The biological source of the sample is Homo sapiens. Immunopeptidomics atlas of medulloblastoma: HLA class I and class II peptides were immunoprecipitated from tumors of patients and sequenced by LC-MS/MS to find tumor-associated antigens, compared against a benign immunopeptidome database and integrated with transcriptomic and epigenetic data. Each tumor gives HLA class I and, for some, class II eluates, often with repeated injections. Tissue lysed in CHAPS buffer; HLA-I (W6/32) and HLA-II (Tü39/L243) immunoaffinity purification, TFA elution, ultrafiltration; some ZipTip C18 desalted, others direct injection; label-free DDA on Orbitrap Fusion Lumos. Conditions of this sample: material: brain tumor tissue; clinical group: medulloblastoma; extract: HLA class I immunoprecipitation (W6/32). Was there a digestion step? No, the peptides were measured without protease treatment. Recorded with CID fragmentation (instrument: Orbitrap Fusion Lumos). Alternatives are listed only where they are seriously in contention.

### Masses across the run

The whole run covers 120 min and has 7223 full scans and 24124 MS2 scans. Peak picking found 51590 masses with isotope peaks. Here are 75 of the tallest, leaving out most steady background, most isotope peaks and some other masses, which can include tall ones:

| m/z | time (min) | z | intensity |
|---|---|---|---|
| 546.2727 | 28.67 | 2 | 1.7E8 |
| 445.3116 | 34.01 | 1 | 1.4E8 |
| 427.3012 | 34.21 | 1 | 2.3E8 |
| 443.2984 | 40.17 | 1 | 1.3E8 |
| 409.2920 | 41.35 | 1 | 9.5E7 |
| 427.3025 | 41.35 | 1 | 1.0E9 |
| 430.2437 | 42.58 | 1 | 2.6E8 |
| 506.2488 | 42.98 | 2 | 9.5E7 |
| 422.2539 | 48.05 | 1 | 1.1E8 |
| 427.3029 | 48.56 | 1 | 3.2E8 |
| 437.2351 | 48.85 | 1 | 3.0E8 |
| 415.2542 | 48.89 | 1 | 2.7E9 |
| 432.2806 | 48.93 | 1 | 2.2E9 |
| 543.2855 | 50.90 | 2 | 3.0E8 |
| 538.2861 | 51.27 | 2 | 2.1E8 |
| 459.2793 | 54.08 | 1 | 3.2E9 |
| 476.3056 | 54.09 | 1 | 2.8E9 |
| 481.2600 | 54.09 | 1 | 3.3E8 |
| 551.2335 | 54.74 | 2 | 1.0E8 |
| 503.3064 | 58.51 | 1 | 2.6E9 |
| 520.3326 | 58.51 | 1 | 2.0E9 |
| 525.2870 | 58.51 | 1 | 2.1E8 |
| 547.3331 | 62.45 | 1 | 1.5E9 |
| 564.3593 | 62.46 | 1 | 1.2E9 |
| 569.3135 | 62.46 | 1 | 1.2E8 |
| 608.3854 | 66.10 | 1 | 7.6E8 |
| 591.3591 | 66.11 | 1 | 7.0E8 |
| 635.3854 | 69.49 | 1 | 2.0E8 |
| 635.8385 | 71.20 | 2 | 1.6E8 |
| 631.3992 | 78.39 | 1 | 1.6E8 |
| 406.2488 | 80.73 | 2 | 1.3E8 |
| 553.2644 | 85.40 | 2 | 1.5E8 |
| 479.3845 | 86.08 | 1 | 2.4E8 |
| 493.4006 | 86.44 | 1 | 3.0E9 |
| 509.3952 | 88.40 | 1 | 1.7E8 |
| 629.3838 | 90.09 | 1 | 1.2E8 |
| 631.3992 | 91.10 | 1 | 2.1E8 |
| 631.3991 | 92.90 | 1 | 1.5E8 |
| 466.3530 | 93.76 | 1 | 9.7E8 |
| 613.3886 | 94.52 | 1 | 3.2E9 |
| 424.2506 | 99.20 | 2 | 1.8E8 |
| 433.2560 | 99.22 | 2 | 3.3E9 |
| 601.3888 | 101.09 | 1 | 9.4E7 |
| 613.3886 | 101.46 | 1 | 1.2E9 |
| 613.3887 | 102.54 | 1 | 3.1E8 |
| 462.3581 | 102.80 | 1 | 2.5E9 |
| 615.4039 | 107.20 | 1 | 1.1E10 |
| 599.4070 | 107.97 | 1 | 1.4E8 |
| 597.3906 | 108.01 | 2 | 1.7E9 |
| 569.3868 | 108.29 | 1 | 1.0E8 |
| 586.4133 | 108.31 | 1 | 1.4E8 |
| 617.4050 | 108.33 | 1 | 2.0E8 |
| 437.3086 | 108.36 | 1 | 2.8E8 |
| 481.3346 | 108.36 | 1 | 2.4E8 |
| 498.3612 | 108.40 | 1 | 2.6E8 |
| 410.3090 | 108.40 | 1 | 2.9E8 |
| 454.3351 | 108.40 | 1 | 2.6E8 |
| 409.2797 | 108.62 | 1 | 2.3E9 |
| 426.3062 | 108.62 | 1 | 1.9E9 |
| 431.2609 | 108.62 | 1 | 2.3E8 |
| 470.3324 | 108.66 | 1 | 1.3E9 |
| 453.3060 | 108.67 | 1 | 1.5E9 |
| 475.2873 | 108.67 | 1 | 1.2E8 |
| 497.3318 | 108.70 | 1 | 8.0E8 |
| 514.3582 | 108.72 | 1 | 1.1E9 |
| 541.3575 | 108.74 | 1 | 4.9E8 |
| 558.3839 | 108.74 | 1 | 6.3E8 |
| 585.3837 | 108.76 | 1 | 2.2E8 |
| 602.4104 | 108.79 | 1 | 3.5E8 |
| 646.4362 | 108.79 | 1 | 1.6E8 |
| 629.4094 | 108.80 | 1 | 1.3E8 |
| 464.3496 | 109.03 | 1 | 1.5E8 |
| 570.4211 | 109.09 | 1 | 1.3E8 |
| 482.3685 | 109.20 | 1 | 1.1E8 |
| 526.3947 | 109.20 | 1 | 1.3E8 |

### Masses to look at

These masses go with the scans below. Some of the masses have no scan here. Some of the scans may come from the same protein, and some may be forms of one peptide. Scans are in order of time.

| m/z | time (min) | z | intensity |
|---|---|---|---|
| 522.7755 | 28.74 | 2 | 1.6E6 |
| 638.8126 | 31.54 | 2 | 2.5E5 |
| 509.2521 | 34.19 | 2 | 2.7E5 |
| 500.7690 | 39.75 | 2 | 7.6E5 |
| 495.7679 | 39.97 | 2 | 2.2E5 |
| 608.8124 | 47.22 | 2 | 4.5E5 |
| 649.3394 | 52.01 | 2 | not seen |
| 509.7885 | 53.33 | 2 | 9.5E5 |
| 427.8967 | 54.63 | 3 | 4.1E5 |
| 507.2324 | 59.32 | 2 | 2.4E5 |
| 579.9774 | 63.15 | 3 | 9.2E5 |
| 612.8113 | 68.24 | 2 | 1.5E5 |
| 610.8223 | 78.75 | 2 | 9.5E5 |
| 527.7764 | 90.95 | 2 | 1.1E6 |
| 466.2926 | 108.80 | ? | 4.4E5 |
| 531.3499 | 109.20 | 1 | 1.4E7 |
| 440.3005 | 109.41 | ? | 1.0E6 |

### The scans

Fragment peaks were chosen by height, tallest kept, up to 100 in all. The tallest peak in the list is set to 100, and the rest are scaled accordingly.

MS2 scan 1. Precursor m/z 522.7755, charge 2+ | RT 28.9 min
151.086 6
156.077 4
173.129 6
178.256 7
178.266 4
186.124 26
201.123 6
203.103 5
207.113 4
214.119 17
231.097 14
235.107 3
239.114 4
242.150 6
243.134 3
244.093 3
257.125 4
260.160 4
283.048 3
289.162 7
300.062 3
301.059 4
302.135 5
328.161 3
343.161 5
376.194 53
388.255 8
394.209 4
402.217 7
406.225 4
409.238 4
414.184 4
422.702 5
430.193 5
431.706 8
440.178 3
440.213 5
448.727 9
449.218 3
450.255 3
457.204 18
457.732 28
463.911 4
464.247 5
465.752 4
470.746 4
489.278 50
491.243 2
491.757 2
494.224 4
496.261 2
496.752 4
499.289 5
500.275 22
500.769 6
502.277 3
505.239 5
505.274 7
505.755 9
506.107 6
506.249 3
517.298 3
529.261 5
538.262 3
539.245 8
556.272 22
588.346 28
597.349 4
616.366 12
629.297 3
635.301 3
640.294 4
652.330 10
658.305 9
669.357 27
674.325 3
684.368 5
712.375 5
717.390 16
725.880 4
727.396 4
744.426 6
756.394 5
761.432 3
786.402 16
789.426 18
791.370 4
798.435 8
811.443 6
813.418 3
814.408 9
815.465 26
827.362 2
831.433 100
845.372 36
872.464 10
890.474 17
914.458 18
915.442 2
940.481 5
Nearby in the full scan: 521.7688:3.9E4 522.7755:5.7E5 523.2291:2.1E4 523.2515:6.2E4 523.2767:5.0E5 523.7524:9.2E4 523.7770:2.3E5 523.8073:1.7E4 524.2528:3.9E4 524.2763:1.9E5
Proposed peptide: NVNEVISNR
P(correct): 99%
Protein: Fumarate hydratase, mitochondrial (FH, P07954)
Ion assignments: 831.433 = y7 | 376.194 = y3 | 489.278 = y4 | 588.346 = y5 | 669.357 = b6 | 186.124 = a2 | 556.272 = b5 | 457.204 = b4 | 214.119 = b2 | 717.390 = y6 | 652.330 = b6-NH3 | 814.408 = y7-NH3 | 539.245 = b5-NH3 | 289.162 = y2 | 173.129 = internal IS-CO | 201.123 = internal IS | 343.161 = internal VNE | 756.394 = b7 | 465.752 = y8²⁺ | 244.093 = internal NE | 813.418 = y7-H2O | 538.262 = b5-H2O | 440.178 = b4-NH3 | 328.161 = b3
Probably mixed in: TEAQVEKQL [z=2] - 231.097 = b2 | 260.160 = y2 | 302.135 = b3 | 388.255 = y3 | 430.193 = b4 | 517.298 = y4 | 529.261 = b5 | 616.366 = y5 | 658.305 = b6 | 744.426 = y6 | 786.402 = b7 | 815.465 = y7 | 914.458 = b8

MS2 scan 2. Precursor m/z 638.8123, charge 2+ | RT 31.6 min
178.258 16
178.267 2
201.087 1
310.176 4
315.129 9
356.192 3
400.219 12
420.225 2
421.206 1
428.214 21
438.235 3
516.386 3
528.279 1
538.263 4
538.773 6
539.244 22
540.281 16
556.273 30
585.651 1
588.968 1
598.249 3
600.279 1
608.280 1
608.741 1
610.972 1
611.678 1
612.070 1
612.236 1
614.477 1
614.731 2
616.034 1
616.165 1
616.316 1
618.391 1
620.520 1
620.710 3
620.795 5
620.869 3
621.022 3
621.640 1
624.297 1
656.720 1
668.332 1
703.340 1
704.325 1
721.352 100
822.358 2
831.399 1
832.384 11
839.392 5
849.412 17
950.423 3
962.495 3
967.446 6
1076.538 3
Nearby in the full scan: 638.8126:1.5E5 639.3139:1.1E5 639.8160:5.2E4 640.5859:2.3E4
Proposed peptide: AENIQPGEQKY
P(correct): 99%
Protein: Eukaryotic translation initiation factor 4 gamma 1 (EIF4G1, Q04637)
Ion assignments: 721.352 = y6 | 556.273 = b5 | 539.244 = b5-NH3 | 428.214 = b4 | 849.412 = y7 | 540.281 = internal PGEQK | 400.219 = a4 | 832.384 = y7-NH3 | 315.129 = b3 | 538.773 = y9²⁺ | 967.446 = b9 | 839.392 = b8 | 538.263 = b5-H2O | 310.176 = y2 | 438.235 = y3 | 1076.538 = y9 | 950.423 = b9-NH3 | 356.192 = internal NIQ | 962.495 = y8 | 420.225 = y3-H2O | 822.358 = b8-NH3 | 528.279 = a5 | 831.399 = y7-H2O | 201.087 = b2 | 624.297 = y5 | 704.325 = y6-NH3 | 421.206 = y3-NH3 | 703.340 = y6-H2O

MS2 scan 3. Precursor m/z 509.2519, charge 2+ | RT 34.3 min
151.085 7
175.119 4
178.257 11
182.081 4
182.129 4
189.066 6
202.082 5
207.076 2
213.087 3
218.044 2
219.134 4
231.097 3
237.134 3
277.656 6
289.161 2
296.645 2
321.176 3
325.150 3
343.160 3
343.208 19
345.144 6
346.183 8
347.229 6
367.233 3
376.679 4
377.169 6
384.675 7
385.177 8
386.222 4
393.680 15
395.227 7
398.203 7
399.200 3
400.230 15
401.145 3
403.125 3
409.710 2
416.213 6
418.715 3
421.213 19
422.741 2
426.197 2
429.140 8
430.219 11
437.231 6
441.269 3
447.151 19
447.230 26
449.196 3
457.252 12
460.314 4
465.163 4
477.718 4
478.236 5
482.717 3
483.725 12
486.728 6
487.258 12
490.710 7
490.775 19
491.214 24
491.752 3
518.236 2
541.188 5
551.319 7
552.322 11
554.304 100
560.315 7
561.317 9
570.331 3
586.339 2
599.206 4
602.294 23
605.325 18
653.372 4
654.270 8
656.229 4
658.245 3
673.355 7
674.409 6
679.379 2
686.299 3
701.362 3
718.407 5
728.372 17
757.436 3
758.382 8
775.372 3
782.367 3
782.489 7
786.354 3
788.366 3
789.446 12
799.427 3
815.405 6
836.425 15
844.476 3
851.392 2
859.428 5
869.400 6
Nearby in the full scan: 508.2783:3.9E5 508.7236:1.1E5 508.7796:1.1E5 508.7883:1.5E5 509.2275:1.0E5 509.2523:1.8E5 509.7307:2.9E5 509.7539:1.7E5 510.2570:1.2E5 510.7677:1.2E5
Proposed peptide: SATGVTRYY
P(correct): 99%
Protein: Voltage-dependent calcium channel subunit alpha-2/delta-2 (CACNA2D2, Q9NY47)
Ion assignments: 602.294 = y4 | 421.213 = y7-H2O²⁺ | 836.425 = b8 | 430.219 = y7²⁺ | 758.382 = y6 | 398.203 = b5-H2O | 345.144 = y2 | 416.213 = b5 | 859.428 = y7 | 182.081 = y1 | 701.362 = y5 | 418.715 = b8²⁺ | 409.710 = b8-H2O²⁺

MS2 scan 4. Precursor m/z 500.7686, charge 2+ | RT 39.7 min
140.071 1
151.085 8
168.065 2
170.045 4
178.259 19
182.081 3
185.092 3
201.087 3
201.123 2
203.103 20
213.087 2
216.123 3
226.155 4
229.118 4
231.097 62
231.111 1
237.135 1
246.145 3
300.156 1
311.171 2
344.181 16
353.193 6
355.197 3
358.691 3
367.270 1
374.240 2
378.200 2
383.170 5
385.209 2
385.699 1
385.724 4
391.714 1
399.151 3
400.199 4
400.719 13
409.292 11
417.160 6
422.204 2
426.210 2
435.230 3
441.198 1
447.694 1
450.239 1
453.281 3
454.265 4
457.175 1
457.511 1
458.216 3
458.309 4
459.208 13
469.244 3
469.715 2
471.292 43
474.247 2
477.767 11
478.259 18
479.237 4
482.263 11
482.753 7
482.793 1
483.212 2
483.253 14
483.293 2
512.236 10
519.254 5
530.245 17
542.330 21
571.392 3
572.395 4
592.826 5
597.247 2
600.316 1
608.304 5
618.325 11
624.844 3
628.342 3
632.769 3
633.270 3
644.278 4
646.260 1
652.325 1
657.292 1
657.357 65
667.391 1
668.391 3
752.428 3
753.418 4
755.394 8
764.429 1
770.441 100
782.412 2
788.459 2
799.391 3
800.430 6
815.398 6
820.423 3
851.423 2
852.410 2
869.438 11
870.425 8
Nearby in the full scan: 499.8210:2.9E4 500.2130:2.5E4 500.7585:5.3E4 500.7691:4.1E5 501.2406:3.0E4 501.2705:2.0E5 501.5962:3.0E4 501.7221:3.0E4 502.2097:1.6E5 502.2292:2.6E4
Proposed peptide: TEIDAPKNL
P(correct): 99%
Protein: Tenascin-R (TNR, Q92752)
Ion assignments: 770.441 = y7 | 657.357 = y6 | 231.097 = b2 | 471.292 = y4 | 542.330 = y5 | 203.103 = a2 | 530.245 = b5 | 344.181 = b3 | 459.208 = b4 | 869.438 = b8 | 512.236 = b5-H2O | 755.394 = b7 | 753.418 = y7-NH3 | 454.265 = y4-NH3 | 226.155 = internal PK | 229.118 = y2-NH3 | 385.724 = y7²⁺ | 453.281 = y4-H2O | 246.145 = y2 | 752.428 = y7-H2O | 378.200 = b7²⁺ | 213.087 = b2-H2O | 852.410 = b8-NH3 | 374.240 = y3 | 851.423 = b8-H2O | 441.198 = b4-H2O | 300.156 = internal IDA

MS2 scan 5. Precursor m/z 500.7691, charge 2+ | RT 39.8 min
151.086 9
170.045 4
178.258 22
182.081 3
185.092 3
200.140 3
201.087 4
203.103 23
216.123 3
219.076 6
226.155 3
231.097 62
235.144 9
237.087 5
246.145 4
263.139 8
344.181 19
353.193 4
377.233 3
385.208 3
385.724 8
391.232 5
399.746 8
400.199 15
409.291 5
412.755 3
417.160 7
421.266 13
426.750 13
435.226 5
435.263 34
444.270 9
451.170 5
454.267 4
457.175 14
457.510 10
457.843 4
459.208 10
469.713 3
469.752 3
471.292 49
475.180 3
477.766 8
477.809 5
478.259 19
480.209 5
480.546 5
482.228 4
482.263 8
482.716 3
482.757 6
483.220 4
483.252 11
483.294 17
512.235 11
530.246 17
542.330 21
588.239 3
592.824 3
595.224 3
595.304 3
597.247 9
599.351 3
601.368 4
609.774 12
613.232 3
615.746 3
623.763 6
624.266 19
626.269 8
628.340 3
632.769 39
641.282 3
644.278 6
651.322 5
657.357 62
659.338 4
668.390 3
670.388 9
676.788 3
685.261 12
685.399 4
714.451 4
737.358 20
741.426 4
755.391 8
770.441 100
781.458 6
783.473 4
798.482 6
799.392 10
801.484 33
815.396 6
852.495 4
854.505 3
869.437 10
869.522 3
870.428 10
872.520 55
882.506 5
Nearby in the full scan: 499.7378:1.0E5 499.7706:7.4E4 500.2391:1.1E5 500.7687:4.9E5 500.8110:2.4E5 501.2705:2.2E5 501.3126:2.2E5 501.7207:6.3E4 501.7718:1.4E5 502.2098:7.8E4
Same precursor as scan 4 and at about the same time. Shared peaks include that scan's b7, b8, y2, y4, y5, y6, y7 and y7²⁺.
Proposed peptide: TEIDAPKNL
P(correct): 99%
Protein: Tenascin-R (TNR, Q92752)
Ion assignments: 770.441 = y7 | 231.097 = b2 | 657.357 = y6 | 471.292 = y4 | 203.103 = a2 | 542.330 = y5 | 344.181 = b3 | 530.246 = b5 | 512.235 = b5-H2O | 459.208 = b4 | 869.437 = b8 | 755.391 = b7 | 385.724 = y7²⁺ | 435.226 = b8²⁺ | 246.145 = y2 | 454.267 = y4-NH3

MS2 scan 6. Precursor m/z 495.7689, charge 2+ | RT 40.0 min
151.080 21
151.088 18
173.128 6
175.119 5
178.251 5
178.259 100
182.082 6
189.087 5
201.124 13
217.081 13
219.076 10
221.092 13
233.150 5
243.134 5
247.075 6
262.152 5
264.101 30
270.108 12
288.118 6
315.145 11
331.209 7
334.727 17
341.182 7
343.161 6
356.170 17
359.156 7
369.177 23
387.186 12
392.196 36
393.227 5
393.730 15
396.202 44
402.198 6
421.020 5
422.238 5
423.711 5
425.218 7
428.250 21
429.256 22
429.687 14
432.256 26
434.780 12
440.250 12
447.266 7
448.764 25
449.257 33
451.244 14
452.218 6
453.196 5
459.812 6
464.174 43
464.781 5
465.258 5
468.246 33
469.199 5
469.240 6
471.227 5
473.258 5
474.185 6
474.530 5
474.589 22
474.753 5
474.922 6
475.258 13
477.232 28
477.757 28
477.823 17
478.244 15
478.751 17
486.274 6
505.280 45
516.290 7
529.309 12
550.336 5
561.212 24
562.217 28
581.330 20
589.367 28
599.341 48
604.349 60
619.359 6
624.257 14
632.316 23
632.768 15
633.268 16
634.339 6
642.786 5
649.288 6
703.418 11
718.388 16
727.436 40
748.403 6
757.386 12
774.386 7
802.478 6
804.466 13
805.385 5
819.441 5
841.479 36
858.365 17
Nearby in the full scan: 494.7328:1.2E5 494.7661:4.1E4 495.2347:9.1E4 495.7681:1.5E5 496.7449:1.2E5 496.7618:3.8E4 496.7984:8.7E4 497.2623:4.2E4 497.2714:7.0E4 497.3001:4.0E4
Proposed peptide: GETVVLKNM
P(correct): 99%
Protein: Tenascin-R (TNR, Q92752)
Ion assignments: 604.349 = y5 | 599.341 = b6 | 505.280 = y4 | 727.436 = b7 | 392.196 = y3 | 841.479 = b8 | 468.246 = b5-H2O | 264.101 = y2 | 369.177 = b4-H2O | 581.330 = b6-H2O | 393.730 = y7-H2O²⁺ | 804.466 = y7 | 270.108 = b3-H2O | 387.186 = b4 | 703.418 = y6 | 247.075 = y2-NH3 | 288.118 = b3

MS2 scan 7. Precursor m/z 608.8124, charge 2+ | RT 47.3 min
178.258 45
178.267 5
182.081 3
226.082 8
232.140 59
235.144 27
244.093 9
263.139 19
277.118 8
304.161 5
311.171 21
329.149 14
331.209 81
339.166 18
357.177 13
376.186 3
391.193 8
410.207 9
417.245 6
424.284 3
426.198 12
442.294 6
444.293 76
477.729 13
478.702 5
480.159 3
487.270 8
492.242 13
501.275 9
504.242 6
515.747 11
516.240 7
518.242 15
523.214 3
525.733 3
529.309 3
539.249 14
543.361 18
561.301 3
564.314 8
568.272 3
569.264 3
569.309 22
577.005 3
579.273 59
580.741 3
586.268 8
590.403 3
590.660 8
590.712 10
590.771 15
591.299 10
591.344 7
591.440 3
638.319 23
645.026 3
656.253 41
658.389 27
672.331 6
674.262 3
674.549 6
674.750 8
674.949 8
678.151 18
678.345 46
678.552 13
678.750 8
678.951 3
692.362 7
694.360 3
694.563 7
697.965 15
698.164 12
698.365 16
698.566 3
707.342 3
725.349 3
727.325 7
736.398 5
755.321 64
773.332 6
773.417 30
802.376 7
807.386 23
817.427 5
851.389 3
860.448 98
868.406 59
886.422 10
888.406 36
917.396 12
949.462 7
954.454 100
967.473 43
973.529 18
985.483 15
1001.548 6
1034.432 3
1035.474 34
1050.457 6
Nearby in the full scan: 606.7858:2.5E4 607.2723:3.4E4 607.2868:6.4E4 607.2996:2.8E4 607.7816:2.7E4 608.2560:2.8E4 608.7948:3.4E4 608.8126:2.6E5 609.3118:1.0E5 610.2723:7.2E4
Proposed peptide: ENISDDVIVGR
P(correct): 99%
Protein: Lysine-specific histone demethylase 1A (KDM1A, O60341)
Ion assignments: 860.448 = y8 | 331.209 = y3 | 444.293 = y4 | 755.321 = b7-H2O | 232.140 = y2 | 868.406 = b8-H2O | 967.473 = b9-H2O | 656.253 = b6-H2O | 773.417 = y7 | 658.389 = y6 | 973.529 = y9 | 339.166 = b3-H2O | 543.361 = y5 | 985.483 = b9 | 357.177 = b3 | 426.198 = b4-H2O | 886.422 = b8 | 244.093 = b2 | 487.270 = y9²⁺ | 226.082 = b2-H2O | 773.332 = b7 | 674.262 = b6
Probably mixed in: YVFEVSTSER [z=2] - 263.139 = b2 | 304.161 = y2 | 391.193 = y3 | 410.207 = b3 | 492.242 = y4 | 539.249 = b4 | 579.273 = y5 | 638.319 = b5 | 678.345 = y6 | 725.349 = b6 | 807.386 = y7 | 954.454 = y8

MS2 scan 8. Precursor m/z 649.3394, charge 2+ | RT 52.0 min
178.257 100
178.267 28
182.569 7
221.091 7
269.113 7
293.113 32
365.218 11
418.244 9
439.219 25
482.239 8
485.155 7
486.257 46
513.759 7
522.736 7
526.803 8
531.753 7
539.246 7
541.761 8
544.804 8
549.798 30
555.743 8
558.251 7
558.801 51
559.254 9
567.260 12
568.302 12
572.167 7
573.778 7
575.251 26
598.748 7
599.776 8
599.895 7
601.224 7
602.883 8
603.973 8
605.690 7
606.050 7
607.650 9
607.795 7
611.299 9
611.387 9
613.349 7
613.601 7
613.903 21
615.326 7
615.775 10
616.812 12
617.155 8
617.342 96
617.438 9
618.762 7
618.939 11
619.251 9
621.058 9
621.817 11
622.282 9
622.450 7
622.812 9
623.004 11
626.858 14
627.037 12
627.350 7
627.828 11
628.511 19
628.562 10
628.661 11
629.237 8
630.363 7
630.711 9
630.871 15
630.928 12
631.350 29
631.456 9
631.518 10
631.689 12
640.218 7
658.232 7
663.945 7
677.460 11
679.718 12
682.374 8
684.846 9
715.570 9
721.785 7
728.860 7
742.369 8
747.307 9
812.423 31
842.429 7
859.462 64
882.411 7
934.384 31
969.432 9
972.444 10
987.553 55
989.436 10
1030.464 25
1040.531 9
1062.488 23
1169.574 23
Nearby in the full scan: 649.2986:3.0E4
Proposed peptide: KEIDM[Oxidation]LLKEY
P(correct): 99%
Protein: Programmed cell death protein 4 (PDCD4, Q53EL6)
Ion assignments: 617.342 = prec-CH4SO²⁺ | 859.462 = b7 | 987.553 = b8 | 558.801 = b9²⁺ | 486.257 = b4 | 293.113 = y2-H2O | 812.423 = y6 | 549.798 = b9-H2O²⁺ | 439.219 = y3 | 1169.574 = y9 | 1040.531 = y8 | 682.374 = b6-CH4SO | 842.429 = b7-NH3

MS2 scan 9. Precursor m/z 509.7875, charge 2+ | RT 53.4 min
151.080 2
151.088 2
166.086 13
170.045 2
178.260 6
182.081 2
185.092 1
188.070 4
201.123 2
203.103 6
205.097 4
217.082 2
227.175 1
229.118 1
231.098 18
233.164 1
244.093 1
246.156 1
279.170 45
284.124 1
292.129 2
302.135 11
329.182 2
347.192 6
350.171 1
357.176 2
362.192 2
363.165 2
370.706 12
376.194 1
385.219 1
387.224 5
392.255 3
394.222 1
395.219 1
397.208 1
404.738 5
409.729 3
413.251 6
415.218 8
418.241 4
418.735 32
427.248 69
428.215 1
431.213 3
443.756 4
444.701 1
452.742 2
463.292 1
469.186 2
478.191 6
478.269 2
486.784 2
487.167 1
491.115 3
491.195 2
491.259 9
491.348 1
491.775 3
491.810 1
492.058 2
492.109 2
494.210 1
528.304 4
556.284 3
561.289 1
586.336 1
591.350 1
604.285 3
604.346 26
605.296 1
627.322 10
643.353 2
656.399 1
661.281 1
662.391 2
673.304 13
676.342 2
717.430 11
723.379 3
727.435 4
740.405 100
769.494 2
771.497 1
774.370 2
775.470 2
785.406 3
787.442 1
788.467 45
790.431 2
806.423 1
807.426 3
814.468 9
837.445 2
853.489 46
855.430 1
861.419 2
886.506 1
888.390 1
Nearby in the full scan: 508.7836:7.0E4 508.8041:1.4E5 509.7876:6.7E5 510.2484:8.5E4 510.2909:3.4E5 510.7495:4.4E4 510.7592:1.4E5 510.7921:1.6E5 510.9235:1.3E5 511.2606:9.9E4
Proposed peptide: REVGNAILF
P(correct): 99%
Protein: Cytoplasmic FMR1-interacting protein 1 (CYFIP1, Q7L576) (or a close relative)
Ion assignments: 740.405 = b7 | 427.248 = b8²⁺ | 853.489 = b8 | 279.170 = y2 | 418.735 = b8-NH3²⁺ | 166.086 = y1 | 370.706 = b7²⁺ | 627.322 = b6 | 418.241 = b8-H2O²⁺ | 392.255 = y3 | 723.379 = b7-NH3 | 556.284 = b5 | 362.192 = b7-NH3²⁺ | 201.123 = internal EV-CO | 463.292 = y4 | 385.219 = b3 | 227.175 = internal IL | 229.118 = internal EV

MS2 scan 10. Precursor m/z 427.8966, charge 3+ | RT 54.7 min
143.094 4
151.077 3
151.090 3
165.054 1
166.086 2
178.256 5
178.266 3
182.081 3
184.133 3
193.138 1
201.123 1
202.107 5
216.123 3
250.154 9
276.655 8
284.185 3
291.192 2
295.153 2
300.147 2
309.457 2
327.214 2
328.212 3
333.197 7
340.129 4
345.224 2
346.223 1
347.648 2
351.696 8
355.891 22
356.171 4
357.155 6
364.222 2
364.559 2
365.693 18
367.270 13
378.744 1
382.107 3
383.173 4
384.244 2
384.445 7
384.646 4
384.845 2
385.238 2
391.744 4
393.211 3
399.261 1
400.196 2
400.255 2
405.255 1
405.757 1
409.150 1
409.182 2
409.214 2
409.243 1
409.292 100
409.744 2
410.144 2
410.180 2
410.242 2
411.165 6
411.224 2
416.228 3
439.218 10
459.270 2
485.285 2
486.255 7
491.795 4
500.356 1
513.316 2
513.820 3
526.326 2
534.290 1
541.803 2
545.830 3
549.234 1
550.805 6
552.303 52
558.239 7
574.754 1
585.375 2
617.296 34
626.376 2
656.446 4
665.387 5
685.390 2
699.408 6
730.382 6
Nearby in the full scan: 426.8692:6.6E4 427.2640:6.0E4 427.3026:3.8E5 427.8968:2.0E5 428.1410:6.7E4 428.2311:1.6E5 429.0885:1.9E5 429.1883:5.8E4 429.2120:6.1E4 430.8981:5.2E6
Against scan 8, this peptide measures about 16.00 Da lighter. The peaks in common include that scan's b4 and y3. Shifted by that mass, divided by the ion's charge: that scan's b9²⁺ to 550.805.
Proposed peptide: KEIDMLLKEY
P(correct): 99%
Protein: Programmed cell death protein 4 (PDCD4, Q53EL6)
Ion assignments: 552.303 = y4 | 617.296 = b5 | 365.693 = b6²⁺ | 439.218 = y3 | 276.655 = y4²⁺ | 333.197 = y5²⁺ | 486.255 = b4 | 730.382 = b6 | 550.805 = b9²⁺ | 665.387 = y5 | 182.081 = y1 | 300.147 = b5-H2O²⁺ | 541.803 = b9-H2O²⁺ | 534.290 = y4-H2O

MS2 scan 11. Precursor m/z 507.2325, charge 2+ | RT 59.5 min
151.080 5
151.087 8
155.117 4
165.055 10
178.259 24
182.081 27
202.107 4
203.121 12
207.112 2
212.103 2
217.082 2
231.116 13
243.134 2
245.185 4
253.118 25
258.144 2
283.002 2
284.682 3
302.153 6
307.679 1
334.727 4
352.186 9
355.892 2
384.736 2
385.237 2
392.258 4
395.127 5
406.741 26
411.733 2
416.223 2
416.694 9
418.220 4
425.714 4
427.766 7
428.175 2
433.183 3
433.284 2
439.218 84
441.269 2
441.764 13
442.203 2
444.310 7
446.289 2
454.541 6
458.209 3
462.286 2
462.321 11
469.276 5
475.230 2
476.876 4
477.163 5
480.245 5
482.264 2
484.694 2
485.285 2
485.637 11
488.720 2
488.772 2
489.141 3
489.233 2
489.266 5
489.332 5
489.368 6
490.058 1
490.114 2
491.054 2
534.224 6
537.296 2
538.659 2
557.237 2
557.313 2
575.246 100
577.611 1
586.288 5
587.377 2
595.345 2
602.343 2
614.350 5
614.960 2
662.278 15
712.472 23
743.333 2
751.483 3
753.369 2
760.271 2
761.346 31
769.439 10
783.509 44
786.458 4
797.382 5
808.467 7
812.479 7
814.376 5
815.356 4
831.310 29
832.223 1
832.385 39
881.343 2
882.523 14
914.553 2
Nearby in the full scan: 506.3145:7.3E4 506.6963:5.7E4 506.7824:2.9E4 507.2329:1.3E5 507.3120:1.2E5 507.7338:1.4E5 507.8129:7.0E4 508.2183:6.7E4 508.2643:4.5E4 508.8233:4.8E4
Proposed peptide: SEPNFSVAY
P(correct): 99%
Protein: Eukaryotic translation initiation factor 4 gamma 1 (EIF4G1, Q04637)
Ion assignments: 575.246 = b5 | 439.218 = y4 | 832.385 = b8 | 761.346 = b7 | 182.081 = y1 | 253.118 = y2 | 662.278 = b6 | 352.186 = y3 | 797.382 = y7 | 814.376 = b8-H2O | 586.288 = y5 | 815.356 = b8-NH3 | 743.333 = b7-H2O | 258.144 = internal SVA | 217.082 = b2 | 428.175 = b4 | 557.237 = b5-H2O | 212.103 = internal PN

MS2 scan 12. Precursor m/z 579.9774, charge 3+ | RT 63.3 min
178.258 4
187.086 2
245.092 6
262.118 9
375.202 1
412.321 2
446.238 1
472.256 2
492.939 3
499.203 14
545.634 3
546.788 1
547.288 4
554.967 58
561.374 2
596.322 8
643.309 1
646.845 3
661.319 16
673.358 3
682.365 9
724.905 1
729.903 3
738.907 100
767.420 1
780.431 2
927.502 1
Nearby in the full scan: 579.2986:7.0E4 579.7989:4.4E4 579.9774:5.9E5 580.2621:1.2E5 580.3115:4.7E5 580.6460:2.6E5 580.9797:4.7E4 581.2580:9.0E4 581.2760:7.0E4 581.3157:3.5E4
Proposed peptide: unknown

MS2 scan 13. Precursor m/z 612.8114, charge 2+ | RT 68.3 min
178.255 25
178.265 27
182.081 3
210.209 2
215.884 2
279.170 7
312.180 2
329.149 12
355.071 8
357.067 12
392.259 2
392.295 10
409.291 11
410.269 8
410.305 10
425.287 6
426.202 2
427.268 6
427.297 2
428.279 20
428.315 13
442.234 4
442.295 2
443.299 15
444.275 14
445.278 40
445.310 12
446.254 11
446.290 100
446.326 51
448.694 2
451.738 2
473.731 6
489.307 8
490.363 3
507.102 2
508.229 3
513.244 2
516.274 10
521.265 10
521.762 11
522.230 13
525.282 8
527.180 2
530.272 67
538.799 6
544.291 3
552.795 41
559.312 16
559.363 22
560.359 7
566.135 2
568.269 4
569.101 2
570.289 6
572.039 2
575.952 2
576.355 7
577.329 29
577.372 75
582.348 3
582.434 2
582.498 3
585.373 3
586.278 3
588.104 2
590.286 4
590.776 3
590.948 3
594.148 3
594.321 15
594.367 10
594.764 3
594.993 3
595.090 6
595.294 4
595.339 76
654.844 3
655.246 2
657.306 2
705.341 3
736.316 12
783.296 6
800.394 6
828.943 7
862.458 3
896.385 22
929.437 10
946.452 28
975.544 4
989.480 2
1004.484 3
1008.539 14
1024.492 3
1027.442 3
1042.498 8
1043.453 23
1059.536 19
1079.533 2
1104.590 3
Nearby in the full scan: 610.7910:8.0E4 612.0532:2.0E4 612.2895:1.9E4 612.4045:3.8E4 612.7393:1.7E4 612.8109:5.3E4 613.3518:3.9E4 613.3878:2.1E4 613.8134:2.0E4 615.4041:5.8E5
Proposed peptide: SEFKDEPLLF
P(correct): 98%
Protein: Phosphatidylinositol 3,4,5-trisphosphate-dependent Rac exchanger 2 protein (PREX2, Q70Z35)
Ion assignments: 530.272 = b9²⁺ | 946.452 = b8 | 1059.536 = b9 | 1008.539 = y8 | 736.316 = b6 | 521.762 = b9-NH3²⁺ | 521.265 = b9-H2O²⁺ | 489.307 = y4 | 279.170 = y2 | 473.731 = b8²⁺ | 392.259 = y3

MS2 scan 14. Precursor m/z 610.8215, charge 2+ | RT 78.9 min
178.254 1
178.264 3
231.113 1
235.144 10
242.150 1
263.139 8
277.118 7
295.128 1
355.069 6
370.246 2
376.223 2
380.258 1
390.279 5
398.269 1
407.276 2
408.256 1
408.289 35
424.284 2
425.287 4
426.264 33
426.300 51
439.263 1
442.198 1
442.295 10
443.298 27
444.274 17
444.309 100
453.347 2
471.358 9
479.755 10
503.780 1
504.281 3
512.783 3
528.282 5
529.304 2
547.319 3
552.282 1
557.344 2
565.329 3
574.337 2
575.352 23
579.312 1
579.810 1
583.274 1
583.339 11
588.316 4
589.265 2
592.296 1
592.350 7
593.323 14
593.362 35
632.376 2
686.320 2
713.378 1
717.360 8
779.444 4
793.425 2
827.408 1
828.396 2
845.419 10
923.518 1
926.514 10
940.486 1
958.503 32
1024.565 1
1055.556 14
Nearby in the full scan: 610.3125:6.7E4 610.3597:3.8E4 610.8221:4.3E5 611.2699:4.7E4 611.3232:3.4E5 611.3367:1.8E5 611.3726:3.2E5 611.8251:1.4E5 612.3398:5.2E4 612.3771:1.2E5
Proposed peptide: YVIQKFFEF
P(correct): 99%
Protein: Pumilio homolog 1 (PUM1, Q14671) (or a close relative)
Ion assignments: 958.503 = y7 | 1055.556 = b8 | 926.514 = b7 | 235.144 = a2 | 479.755 = y7²⁺ | 845.419 = y6 | 263.139 = b2 | 717.360 = y5 | 277.118 = y2-H2O | 528.282 = b8²⁺ | 779.444 = b6 | 504.281 = b4 | 376.223 = b3 | 632.376 = b5 | 589.265 = y4 | 828.396 = y6-NH3 | 370.246 = internal IQK | 442.198 = y3 | 940.486 = y7-H2O | 295.128 = y2 | 552.282 = internal KFFE | 827.408 = y6-H2O

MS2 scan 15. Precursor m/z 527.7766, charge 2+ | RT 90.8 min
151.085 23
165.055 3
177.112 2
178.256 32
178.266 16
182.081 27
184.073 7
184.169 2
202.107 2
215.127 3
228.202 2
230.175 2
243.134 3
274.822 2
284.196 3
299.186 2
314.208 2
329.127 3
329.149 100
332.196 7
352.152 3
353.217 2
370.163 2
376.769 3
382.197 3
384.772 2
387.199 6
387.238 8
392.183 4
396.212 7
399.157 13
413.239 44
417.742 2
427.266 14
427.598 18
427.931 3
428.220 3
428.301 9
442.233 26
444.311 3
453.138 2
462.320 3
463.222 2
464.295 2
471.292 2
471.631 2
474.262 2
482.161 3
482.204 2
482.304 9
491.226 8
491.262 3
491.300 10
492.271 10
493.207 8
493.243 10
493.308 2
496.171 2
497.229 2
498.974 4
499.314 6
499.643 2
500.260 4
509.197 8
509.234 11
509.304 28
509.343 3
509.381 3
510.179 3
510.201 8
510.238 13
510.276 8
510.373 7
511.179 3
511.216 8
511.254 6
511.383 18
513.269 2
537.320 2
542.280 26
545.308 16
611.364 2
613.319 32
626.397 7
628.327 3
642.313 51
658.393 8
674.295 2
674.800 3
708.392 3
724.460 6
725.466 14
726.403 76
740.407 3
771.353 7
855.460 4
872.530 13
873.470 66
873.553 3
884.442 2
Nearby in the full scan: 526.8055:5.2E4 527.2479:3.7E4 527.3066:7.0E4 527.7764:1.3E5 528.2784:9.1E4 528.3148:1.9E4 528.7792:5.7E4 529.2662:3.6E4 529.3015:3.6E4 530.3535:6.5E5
Proposed peptide: GLLEEALFY
P(correct): 99%
Protein: Histone-lysine N-methyltransferase SMYD3 (SMYD3, Q9H7B4)
Ion assignments: 329.149 = y2 | 726.403 = b7 | 873.470 = b8 | 642.313 = y5 | 413.239 = b4 | 613.319 = b6 | 182.081 = y1 | 542.280 = b5 | 442.233 = y3 | 332.196 = internal ALF | 771.353 = y6 | 855.460 = b8-H2O | 284.196 = b3 | 243.134 = internal LE | 708.392 = b7-H2O | 513.269 = y4 | 884.442 = y7

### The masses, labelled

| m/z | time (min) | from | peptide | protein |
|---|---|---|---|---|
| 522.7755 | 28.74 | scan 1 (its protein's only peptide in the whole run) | NVNEVISNR | FH (rests on one peptide) |
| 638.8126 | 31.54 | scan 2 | AENIQPGEQKY | EIF4G1 |
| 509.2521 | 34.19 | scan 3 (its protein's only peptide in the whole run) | SATGVTRYY | CACNA2D2 (rests on one peptide) |
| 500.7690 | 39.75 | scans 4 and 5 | TEIDAPKNL | TNR |
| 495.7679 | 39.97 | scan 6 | GETVVLKNM | TNR |
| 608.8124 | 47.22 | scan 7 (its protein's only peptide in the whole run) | ENISDDVIVGR | KDM1A (rests on one peptide) |
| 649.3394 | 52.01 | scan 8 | KEIDM[Oxidation]LLKEY | PDCD4 |
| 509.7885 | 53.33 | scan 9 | REVGNAILF | CYFIP1 (or a close relative) |
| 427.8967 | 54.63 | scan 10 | KEIDMLLKEY | PDCD4 |
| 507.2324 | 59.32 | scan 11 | SEPNFSVAY | EIF4G1 |
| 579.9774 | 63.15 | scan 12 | not assigned | - |
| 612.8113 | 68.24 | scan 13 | SEFKDEPLLF | PREX2 |
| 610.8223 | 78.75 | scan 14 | YVIQKFFEF | PUM1 (or a close relative) |
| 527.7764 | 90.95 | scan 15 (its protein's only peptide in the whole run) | GLLEEALFY | SMYD3 (rests on one peptide) |
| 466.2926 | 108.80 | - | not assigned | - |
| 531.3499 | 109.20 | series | probably an ethoxylated polymer, one of a series with steps of C2H4O | - |
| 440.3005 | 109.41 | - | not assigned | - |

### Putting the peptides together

- Scans 2 and 11: 2 peptides of Eukaryotic translation initiation factor 4 gamma 1 (EIF4G1, Q04637). These scans cover residues 584-594 and 807-815 of its 1599 residues.
- Scans 4, 5 and 6: 2 peptides of Tenascin-R (TNR, Q92752). These scans cover residues 5-13 and 592-600 of its 1358 residues.